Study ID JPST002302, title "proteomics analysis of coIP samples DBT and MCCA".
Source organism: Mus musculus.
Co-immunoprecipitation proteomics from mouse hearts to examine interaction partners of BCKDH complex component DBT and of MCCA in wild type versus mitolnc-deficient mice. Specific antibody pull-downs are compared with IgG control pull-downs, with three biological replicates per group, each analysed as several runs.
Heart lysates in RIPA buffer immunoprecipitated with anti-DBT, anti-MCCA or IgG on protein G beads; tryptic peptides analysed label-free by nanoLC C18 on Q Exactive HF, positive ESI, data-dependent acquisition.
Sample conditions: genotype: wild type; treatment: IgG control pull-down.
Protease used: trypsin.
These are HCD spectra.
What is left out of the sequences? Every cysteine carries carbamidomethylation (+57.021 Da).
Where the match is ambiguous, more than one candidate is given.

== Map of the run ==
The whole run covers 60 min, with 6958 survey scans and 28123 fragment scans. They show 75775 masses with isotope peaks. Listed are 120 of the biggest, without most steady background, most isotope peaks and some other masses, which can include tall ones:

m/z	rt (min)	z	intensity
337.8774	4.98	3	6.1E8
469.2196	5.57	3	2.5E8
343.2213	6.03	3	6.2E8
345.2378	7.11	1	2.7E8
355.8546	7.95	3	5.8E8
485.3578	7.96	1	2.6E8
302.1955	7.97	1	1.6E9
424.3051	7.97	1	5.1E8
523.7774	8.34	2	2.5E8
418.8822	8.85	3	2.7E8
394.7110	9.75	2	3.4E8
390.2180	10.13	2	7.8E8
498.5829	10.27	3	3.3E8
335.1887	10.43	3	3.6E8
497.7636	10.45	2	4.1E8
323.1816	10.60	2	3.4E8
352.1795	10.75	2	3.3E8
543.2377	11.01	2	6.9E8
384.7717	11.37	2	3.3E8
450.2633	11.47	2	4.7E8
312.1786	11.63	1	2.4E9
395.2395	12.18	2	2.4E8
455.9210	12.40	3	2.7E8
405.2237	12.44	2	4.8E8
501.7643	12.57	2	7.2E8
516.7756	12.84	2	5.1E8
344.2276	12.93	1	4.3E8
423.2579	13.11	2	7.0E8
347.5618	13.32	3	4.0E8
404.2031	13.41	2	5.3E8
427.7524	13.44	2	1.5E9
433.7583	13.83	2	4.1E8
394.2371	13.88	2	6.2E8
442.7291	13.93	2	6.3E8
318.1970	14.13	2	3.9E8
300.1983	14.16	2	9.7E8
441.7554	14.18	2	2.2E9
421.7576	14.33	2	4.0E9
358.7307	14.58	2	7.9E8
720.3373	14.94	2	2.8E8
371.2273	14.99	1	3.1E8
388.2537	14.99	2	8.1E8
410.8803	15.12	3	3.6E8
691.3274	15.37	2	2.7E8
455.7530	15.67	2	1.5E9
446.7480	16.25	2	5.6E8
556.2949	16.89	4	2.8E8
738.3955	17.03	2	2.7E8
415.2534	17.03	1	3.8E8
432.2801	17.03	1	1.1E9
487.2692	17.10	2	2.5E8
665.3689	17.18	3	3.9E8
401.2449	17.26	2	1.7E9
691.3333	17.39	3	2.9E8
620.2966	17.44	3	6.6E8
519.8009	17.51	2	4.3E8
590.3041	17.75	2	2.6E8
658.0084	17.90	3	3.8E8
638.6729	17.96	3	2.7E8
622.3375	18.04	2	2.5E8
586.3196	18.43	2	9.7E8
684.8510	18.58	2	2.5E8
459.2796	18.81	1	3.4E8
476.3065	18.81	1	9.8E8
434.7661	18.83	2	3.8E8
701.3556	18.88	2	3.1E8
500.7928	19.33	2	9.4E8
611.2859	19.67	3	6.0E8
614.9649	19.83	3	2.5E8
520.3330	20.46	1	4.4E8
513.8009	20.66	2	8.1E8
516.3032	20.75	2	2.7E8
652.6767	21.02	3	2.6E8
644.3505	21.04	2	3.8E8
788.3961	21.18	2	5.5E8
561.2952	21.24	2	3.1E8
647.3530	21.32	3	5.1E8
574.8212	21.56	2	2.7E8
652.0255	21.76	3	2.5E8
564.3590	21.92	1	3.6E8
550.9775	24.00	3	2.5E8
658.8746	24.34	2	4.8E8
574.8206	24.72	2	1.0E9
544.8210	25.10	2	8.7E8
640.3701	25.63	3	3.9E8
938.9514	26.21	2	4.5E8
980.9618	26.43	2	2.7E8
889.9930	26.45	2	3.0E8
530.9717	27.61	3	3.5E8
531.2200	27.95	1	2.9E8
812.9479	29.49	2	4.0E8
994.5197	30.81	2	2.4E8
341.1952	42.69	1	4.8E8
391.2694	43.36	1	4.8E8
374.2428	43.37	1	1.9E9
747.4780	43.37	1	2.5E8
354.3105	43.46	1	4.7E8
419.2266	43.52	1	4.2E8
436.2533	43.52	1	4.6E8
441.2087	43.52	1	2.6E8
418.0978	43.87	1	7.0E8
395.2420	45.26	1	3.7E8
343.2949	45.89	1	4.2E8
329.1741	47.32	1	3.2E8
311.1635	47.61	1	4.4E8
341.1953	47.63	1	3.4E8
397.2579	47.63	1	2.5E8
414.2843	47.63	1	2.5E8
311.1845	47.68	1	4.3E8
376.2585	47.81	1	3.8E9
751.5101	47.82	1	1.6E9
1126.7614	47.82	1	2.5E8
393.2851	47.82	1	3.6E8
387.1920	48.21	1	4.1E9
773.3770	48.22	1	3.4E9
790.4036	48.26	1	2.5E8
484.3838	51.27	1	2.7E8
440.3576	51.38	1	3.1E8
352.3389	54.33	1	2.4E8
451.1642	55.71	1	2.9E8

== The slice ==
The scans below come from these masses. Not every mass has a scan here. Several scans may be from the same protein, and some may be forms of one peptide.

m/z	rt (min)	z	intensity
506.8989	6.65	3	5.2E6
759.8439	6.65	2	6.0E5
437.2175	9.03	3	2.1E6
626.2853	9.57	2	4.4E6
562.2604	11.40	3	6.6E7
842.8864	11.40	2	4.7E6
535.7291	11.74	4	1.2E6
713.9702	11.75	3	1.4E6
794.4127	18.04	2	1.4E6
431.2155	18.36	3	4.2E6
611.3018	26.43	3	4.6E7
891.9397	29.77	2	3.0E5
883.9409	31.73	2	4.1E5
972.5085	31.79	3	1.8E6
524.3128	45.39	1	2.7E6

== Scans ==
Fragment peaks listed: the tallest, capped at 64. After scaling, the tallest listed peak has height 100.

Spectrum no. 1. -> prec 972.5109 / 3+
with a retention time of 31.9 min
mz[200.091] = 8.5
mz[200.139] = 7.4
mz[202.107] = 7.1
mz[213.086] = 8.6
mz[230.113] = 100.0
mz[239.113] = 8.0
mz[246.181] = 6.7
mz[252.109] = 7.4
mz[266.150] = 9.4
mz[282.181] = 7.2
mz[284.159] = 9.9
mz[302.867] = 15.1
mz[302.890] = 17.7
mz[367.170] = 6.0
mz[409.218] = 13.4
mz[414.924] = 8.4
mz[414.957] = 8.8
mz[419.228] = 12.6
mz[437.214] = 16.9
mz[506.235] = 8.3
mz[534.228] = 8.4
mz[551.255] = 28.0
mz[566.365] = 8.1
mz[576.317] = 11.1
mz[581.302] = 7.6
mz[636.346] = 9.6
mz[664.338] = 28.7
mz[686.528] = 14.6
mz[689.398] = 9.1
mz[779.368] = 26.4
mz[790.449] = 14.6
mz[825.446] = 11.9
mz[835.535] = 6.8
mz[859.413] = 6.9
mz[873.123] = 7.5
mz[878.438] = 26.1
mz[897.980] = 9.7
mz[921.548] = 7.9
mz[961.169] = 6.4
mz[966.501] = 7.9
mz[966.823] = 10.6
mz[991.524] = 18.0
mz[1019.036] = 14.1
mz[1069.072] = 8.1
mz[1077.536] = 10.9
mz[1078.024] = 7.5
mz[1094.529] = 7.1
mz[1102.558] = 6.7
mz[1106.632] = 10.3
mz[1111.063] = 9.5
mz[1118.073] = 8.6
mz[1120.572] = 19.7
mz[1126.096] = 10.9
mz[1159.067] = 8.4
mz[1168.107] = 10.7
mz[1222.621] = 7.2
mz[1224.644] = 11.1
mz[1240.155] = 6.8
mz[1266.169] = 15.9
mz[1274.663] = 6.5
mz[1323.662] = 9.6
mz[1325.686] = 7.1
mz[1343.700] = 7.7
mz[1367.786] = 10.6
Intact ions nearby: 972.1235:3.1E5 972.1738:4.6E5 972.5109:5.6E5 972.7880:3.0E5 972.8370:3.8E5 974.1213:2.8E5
Fragment assignments:
1069.072 → y19²⁺
1240.155 → y22²⁺
437.214 → b4
551.255 → b5
664.338 → b6
779.368 → b7
878.438 → b8
991.524 → b9
1120.572 → b10
1118.073 → y20-NH3²⁺
534.228 → b5-NH3
1102.558 → b10-H2O
409.218 → a4
636.346 → a6
966.501 → precursor-H2O³⁺
966.823 → precursor-NH3³⁺
Shortlist:
#1 LGEHNIDVLEGGEQFIDASKIIRHPK (low, 40%)

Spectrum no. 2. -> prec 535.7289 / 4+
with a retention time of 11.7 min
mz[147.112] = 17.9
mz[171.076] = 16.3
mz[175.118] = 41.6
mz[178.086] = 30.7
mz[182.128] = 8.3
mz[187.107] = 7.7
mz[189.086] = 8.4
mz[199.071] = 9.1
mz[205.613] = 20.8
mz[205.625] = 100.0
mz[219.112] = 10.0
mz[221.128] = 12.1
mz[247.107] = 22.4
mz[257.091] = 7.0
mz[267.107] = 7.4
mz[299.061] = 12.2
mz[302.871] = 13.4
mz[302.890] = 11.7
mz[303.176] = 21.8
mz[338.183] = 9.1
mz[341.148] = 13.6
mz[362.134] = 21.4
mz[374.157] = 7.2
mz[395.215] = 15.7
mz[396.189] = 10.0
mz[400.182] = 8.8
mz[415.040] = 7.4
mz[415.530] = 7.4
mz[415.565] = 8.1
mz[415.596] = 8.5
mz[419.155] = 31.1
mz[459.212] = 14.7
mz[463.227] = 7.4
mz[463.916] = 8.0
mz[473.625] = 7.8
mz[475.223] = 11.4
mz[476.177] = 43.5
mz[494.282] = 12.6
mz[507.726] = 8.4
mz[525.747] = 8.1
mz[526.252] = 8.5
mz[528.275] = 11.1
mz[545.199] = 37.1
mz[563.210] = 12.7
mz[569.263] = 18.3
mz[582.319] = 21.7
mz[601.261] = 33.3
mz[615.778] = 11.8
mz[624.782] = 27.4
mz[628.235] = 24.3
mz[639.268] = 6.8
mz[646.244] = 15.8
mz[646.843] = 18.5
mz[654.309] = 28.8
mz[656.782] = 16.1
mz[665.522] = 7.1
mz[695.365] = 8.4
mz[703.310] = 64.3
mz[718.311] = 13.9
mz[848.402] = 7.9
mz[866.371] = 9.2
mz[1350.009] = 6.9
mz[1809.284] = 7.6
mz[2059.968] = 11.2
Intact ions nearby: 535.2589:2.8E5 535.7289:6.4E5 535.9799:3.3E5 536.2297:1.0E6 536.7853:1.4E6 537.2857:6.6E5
Fragment assignments:
175.118 → y1
459.212 → y3
718.311 → y5
601.261 → y10²⁺
247.107 → b2
362.134 → b3
419.155 → b4
476.177 → b5
563.210 → b6
395.215 → y3-CH4SO
494.282 → y4-CH4SO
654.309 → y5-CH4SO
569.263 → y10-CH4SO²⁺
656.782 → y11-NH3²⁺
545.199 → b6-H2O
646.244 → b7-H2O
219.112 → a2
Shortlist:
#1 (+26.02)-YGDGGSTFQSTTGHCVHM(+15.99)R (high, 90%)

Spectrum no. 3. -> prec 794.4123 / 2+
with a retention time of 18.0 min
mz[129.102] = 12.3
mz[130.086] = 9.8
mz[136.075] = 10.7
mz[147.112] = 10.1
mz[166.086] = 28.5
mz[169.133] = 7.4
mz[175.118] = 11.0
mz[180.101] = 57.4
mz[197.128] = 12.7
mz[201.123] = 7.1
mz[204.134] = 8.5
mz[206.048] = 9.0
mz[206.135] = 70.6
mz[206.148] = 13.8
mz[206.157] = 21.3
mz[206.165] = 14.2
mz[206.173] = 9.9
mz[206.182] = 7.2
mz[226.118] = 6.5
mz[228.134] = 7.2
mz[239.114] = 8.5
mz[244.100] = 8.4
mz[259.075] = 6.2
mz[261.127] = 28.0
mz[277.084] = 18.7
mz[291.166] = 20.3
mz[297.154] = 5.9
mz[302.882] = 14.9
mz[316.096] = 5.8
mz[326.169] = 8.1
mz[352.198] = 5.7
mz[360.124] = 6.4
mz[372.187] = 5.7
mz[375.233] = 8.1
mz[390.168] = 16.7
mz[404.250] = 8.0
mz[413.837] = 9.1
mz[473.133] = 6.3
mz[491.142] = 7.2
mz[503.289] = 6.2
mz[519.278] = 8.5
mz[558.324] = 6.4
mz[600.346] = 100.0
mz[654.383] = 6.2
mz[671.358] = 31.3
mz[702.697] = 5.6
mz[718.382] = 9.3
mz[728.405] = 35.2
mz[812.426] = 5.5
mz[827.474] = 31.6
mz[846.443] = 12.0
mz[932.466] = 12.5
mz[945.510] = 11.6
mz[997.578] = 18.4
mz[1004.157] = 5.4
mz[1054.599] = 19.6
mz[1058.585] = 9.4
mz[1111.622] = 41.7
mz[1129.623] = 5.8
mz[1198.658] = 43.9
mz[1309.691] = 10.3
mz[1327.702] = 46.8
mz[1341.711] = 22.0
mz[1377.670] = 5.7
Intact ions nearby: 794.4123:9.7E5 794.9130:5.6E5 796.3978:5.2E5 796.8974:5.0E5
Fragment assignments:
175.118 → y1
375.233 → y3
503.289 → y5
600.346 → y6
728.405 → y7
827.474 → y8
997.578 → y10
1054.599 → y11
1111.622 → y12
1198.658 → y13
1327.702 → y14
261.127 → b2
390.168 → b3
1309.691 → y14-H2O
197.128 → b2-CH4SO
326.169 → b3-CH4SO
201.123 → SL internal
226.118 → QP internal
228.134 → VQ internal
259.075 → M(+15.99)E-H2O internal
277.084 → M(+15.99)E internal
Shortlist:
#1 LM(+15.99)ESGGGLVQPGASLR (very high, 99%)

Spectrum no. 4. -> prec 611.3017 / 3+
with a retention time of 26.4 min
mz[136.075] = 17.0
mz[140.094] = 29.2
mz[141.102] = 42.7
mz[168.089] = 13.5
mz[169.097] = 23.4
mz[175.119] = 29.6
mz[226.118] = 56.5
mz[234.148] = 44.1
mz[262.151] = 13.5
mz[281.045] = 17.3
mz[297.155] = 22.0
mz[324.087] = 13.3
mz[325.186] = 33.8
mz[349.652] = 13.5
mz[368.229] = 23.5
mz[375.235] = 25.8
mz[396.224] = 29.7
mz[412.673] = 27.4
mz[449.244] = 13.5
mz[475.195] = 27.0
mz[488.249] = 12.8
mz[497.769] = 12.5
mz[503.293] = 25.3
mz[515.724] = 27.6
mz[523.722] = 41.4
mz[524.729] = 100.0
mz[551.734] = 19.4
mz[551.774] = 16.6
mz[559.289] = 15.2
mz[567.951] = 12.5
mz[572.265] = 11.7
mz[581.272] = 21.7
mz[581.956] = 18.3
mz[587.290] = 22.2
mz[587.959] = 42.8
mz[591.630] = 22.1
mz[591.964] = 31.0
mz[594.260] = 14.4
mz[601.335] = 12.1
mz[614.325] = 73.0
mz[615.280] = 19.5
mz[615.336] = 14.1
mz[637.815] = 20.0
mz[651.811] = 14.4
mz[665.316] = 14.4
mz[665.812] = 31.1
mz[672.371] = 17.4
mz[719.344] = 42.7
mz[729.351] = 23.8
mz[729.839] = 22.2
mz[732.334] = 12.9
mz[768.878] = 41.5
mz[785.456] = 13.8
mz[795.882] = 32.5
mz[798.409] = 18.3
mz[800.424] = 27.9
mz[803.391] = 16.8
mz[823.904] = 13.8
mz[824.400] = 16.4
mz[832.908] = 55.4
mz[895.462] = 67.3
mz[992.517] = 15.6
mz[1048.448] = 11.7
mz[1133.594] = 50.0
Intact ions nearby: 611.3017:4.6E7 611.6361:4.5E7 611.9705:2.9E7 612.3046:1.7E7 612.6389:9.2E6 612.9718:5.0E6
Fragment assignments: no ion series assigned
Shortlist: unknown

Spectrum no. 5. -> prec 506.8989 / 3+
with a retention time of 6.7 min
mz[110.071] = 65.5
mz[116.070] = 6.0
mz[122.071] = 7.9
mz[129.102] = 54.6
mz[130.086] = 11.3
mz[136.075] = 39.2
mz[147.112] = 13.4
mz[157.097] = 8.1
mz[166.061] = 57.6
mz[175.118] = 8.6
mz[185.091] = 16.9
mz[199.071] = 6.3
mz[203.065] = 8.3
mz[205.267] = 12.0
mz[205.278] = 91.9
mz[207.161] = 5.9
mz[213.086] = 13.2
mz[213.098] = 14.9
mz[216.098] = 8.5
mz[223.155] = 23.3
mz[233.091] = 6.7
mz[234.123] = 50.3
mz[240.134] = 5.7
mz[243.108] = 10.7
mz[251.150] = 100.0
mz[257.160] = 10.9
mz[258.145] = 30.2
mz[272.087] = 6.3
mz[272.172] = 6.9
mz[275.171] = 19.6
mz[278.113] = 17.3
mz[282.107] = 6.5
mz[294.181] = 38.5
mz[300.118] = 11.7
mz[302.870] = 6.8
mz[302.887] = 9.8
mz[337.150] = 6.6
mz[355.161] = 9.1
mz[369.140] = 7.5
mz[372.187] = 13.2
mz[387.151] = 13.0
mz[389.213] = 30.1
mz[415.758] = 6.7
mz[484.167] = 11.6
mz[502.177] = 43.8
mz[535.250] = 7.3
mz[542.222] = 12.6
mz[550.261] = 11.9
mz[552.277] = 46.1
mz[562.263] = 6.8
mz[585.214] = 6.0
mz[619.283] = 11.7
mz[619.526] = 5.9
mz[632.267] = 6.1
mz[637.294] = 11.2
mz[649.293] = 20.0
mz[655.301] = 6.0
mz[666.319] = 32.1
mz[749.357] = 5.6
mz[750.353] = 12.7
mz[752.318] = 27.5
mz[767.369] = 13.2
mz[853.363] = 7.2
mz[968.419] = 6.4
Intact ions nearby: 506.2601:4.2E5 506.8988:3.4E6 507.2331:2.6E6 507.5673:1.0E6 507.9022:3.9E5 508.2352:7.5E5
Fragment assignments:
147.112 → y1
275.171 → y2
389.213 → y3
552.277 → y4
666.319 → y5
767.369 → y6
251.150 → b2
550.261 → b5
637.294 → b6
752.318 → b7
853.363 → b8
129.102 → y1-H2O
130.086 → y1-NH3
257.160 → y2-H2O
258.145 → y2-NH3
372.187 → y3-NH3
535.250 → y4-NH3
649.293 → y5-NH3
749.357 → y6-H2O
619.283 → b6-H2O
223.155 → a2
157.097 → PS-CO internal
185.091 → PS internal
203.065 → SD internal
216.098 → TN internal
243.108 → NQ internal
278.113 → NY internal
282.107 → PSD-H2O internal
300.118 → PSD internal
387.151 → PSDS internal
502.177 → PSDSD internal
110.071 → immonium H
136.075 → immonium Y
Shortlist:
#1 IHPSDSDTNYNQK (very high, 99%)

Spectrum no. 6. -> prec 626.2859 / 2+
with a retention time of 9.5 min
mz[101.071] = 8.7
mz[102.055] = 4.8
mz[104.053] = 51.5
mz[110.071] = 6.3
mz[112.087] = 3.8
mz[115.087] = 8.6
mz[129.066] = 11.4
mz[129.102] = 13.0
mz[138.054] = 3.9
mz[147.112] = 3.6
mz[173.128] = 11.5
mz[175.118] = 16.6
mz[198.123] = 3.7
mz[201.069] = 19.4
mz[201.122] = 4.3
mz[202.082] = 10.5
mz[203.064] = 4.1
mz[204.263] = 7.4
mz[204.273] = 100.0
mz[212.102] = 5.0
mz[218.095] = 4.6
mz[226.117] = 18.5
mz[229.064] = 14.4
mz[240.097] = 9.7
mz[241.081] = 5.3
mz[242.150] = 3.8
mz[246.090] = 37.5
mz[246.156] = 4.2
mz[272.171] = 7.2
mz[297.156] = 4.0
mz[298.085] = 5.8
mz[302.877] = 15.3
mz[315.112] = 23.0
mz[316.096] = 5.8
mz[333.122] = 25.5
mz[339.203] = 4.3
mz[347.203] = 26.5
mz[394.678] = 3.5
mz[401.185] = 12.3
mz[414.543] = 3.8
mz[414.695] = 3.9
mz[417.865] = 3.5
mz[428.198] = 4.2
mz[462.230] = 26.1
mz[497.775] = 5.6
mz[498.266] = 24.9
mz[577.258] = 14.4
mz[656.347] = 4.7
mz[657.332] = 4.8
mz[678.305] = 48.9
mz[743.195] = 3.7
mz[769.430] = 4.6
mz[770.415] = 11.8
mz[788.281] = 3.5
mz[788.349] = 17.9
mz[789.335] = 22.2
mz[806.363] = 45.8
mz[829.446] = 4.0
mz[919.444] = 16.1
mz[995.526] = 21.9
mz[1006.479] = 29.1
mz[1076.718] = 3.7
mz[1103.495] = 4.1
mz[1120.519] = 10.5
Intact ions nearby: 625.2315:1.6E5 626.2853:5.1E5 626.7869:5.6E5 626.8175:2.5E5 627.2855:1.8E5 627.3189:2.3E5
Fragment assignments:
175.118 → y1
246.156 → y2
347.203 → y3
462.230 → y4
577.258 → y5
678.305 → y6
806.363 → y7
919.444 → y8
1006.479 → y9
1120.519 → y10
246.090 → b2
333.122 → b3
788.349 → y7-H2O
789.335 → y7-NH3
394.678 → y7-H2O²⁺
1103.495 → y10-NH3
229.064 → b2-NH3
315.112 → b3-H2O
316.096 → b3-NH3
428.198 → b4-H2O
218.095 → a2
173.128 → SL-CO internal
201.122 → SL internal
202.082 → NS internal
242.150 → LQ internal
101.071 → immonium Q
104.053 → immonium M
112.087 → immonium R-NH3
Shortlist:
#1 MNSLQTDDTAR (very high, 99%)

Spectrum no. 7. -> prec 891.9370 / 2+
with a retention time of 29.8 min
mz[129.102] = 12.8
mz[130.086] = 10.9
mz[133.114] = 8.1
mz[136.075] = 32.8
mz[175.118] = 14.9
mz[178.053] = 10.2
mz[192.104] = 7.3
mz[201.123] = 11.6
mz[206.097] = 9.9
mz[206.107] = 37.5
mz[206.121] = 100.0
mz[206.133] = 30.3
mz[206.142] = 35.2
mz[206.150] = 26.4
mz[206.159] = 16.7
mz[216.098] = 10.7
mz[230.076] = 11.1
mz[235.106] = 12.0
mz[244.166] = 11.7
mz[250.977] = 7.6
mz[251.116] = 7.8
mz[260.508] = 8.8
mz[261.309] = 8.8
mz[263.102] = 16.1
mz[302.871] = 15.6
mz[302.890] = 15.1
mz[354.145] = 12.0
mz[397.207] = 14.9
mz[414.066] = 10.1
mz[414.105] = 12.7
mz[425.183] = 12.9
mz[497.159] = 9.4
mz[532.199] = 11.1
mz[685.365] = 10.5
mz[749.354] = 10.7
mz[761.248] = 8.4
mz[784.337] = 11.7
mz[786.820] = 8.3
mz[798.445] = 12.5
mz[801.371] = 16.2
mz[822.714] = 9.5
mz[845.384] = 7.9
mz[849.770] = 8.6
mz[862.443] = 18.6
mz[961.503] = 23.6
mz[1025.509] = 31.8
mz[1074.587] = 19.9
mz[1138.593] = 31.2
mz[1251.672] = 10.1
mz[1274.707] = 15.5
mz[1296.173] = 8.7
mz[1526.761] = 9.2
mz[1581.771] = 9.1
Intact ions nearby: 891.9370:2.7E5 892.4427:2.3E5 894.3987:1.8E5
Fragment assignments:
175.118 → y1
749.354 → y6
862.443 → y7
1025.509 → y8
1138.593 → y9
1251.672 → y10
230.076 → b2
532.199 → b5
685.365 → y6-CH4SO
798.445 → y7-CH4SO
961.503 → y8-CH4SO
1074.587 → y9-CH4SO
1274.707 → y11-CH4SO
136.075 → immonium Y
Shortlist:
#1 DNSQSILYLQM(+15.99)N(+0.98)ALR (low, 50%)
#2 DNSQSILYLQ(+0.98)M(+15.99)NALR (low, 45%)

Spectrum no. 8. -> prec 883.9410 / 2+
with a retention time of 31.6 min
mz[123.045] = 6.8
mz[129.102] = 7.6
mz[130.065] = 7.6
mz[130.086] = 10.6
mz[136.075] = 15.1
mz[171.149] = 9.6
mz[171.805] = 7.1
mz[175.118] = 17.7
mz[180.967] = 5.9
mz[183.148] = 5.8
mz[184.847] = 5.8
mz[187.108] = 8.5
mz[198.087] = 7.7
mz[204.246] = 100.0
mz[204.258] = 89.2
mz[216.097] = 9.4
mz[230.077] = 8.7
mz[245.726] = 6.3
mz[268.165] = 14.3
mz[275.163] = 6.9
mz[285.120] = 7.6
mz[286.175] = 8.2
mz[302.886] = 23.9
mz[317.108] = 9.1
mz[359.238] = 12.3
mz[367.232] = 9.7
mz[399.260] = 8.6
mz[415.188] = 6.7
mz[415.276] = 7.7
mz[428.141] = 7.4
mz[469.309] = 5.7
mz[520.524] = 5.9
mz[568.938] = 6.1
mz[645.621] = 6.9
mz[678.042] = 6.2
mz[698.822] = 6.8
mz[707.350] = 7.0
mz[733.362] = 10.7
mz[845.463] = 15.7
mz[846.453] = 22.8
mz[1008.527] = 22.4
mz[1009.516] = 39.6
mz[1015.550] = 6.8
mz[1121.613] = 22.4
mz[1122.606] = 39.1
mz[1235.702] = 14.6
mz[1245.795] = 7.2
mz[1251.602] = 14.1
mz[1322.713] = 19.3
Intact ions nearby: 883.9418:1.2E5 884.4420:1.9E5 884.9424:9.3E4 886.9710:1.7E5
Fragment assignments:
175.118 → y1
359.238 → y3
733.362 → y6
846.453 → y7
1009.516 → y8
1122.606 → y9
1235.702 → y10
1322.713 → y11
230.077 → b2
317.108 → b3
428.141 → b4-NH3
136.075 → immonium Y
Shortlist:
#1 DNSQSILYLQMN(+0.98)ALR (moderate, 75%)
#2 DNSQSILYLQ(+0.98)MNALR (very low, 25%)

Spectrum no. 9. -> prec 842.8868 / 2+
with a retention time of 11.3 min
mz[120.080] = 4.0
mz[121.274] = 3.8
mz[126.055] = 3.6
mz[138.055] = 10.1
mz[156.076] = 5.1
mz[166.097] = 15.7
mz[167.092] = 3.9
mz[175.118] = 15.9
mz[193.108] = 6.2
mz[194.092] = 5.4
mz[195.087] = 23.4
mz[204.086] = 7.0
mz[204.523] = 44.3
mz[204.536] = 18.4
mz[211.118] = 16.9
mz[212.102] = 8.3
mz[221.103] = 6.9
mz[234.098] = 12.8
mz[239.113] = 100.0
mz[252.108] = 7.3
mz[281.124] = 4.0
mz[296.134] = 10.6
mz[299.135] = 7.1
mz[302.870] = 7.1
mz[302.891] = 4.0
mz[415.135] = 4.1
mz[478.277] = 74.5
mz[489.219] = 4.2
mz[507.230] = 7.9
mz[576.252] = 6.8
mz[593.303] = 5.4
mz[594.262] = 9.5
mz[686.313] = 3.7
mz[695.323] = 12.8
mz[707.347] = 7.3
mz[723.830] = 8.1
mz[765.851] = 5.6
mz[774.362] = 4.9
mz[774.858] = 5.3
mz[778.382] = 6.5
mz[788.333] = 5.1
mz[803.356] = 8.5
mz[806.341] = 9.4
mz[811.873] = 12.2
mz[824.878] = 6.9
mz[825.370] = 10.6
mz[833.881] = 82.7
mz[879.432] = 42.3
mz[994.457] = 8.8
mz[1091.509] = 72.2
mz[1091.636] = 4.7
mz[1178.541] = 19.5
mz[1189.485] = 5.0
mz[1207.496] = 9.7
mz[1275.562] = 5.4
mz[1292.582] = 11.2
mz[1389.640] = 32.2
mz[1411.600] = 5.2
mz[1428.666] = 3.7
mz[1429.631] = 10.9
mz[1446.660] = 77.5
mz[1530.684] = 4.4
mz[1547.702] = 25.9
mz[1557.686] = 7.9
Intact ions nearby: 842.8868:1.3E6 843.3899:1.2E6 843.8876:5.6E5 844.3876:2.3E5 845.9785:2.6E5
Fragment assignments:
175.118 → y1
478.277 → y4
593.303 → y5
707.347 → y6
778.382 → y7
879.432 → y8
994.457 → y9
1091.509 → y10
1178.541 → y11
1292.582 → y12
1389.640 → y13
695.323 → y13²⁺
1446.660 → y14
723.830 → y14²⁺
1547.702 → y15
774.362 → y15²⁺
239.113 → b2
296.134 → b3
507.230 → b5
594.262 → b6
806.341 → b8
1207.496 → b12
1275.562 → y12-NH3
686.313 → y13-H2O²⁺
1429.631 → y14-NH3
1530.684 → y15-NH3
765.851 → y15-NH3²⁺
221.103 → b2-H2O
489.219 → b5-H2O
576.252 → b6-H2O
788.333 → b8-H2O
1189.485 → b12-H2O
211.118 → a2
833.881 → precursor-H2O²⁺
212.102 → PN internal
281.124 → PNS-H2O internal
299.135 → PNS internal
120.080 → immonium F
774.858 → y15²⁺ isotope
Shortlist:
#1 HTGPNSPDTANDGFVR (very high, 99%)

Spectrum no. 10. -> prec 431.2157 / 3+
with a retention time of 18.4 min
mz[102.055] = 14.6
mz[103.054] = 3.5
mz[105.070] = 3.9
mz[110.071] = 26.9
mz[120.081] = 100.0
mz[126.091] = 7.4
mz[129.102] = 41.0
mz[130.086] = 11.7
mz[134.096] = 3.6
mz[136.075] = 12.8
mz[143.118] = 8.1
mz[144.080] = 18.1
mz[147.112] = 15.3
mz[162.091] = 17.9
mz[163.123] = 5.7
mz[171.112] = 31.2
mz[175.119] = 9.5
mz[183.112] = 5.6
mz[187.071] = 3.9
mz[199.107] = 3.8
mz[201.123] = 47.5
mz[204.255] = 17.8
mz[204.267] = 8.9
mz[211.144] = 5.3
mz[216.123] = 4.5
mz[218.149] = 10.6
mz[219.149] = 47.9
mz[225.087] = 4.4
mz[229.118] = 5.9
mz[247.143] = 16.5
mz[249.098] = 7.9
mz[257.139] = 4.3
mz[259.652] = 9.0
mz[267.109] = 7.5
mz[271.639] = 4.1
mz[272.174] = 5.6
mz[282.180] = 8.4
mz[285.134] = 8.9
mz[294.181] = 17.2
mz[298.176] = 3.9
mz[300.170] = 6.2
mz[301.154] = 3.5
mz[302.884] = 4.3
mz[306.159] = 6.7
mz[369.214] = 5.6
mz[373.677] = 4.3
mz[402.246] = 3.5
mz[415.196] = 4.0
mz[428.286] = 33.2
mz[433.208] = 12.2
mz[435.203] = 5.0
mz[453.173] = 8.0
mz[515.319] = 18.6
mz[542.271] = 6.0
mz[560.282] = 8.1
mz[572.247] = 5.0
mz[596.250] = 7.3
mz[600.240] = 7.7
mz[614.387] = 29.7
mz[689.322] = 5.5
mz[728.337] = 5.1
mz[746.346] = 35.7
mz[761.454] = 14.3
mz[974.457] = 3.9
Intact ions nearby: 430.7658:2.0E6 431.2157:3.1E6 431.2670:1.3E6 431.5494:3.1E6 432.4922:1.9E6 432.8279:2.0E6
Fragment assignments:
147.112 → y1
433.208 → y4
211.144 → b2
560.282 → b5
746.346 → b6
129.102 → y1-H2O
130.086 → y1-NH3
415.196 → y4-H2O
542.271 → b5-H2O
728.337 → b6-H2O
102.055 → immonium E
136.075 → immonium Y
Shortlist:
#1 LPGEYWLGNDK (moderate, 70%)

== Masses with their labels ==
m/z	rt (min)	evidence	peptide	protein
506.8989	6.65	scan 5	IHPSDSDTNYNQK	Ig heavy chain V region 102 (P01750)
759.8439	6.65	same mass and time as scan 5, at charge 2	IHPSDSDTNYNQK	Ig heavy chain V region 102 (P01750)
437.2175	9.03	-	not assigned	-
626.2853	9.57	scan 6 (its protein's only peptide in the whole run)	MNSLQTDDTAR	IgM heavy chain VDJ region (X5J5N0) (rests on one peptide)
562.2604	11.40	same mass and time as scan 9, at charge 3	HTGPNSPDTANDGFVR	Hnrnph1 (or a close relative)
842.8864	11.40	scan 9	HTGPNSPDTANDGFVR	Hnrnph1 (or a close relative)
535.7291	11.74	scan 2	(+26.02)-YGDGGSTFQSTTGHCVHM(+15.99)R	Hnrnph1
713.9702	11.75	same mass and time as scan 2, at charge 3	(+26.02)-YGDGGSTFQSTTGHCVHM(+15.99)R	Hnrnph1
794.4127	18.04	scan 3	LM(+15.99)ESGGGLVQPGASLR	Ighv7-4
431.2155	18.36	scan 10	LPGEYWLGNDK (uncertain)	Fgb, if the peptide is right
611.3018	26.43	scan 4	not assigned	-
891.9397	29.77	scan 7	DNSQSILYLQM(+15.99)N(+0.98)ALR (site uncertain)	Igh
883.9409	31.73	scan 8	DNSQSILYLQMN(+0.98)ALR (site uncertain)	Igh
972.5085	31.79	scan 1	LGEHNIDVLEGGEQFIDASKIIRHPK (only a guess)	-
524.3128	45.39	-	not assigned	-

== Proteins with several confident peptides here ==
- Scans 2 and 9: 2 peptides of Heterogeneous nuclear ribonucleoprotein H (Hnrnph1, O35737). These scans cover residues 99-114 and 276-294 of its 449 residues. 1 of the peptides could also come from a close relative.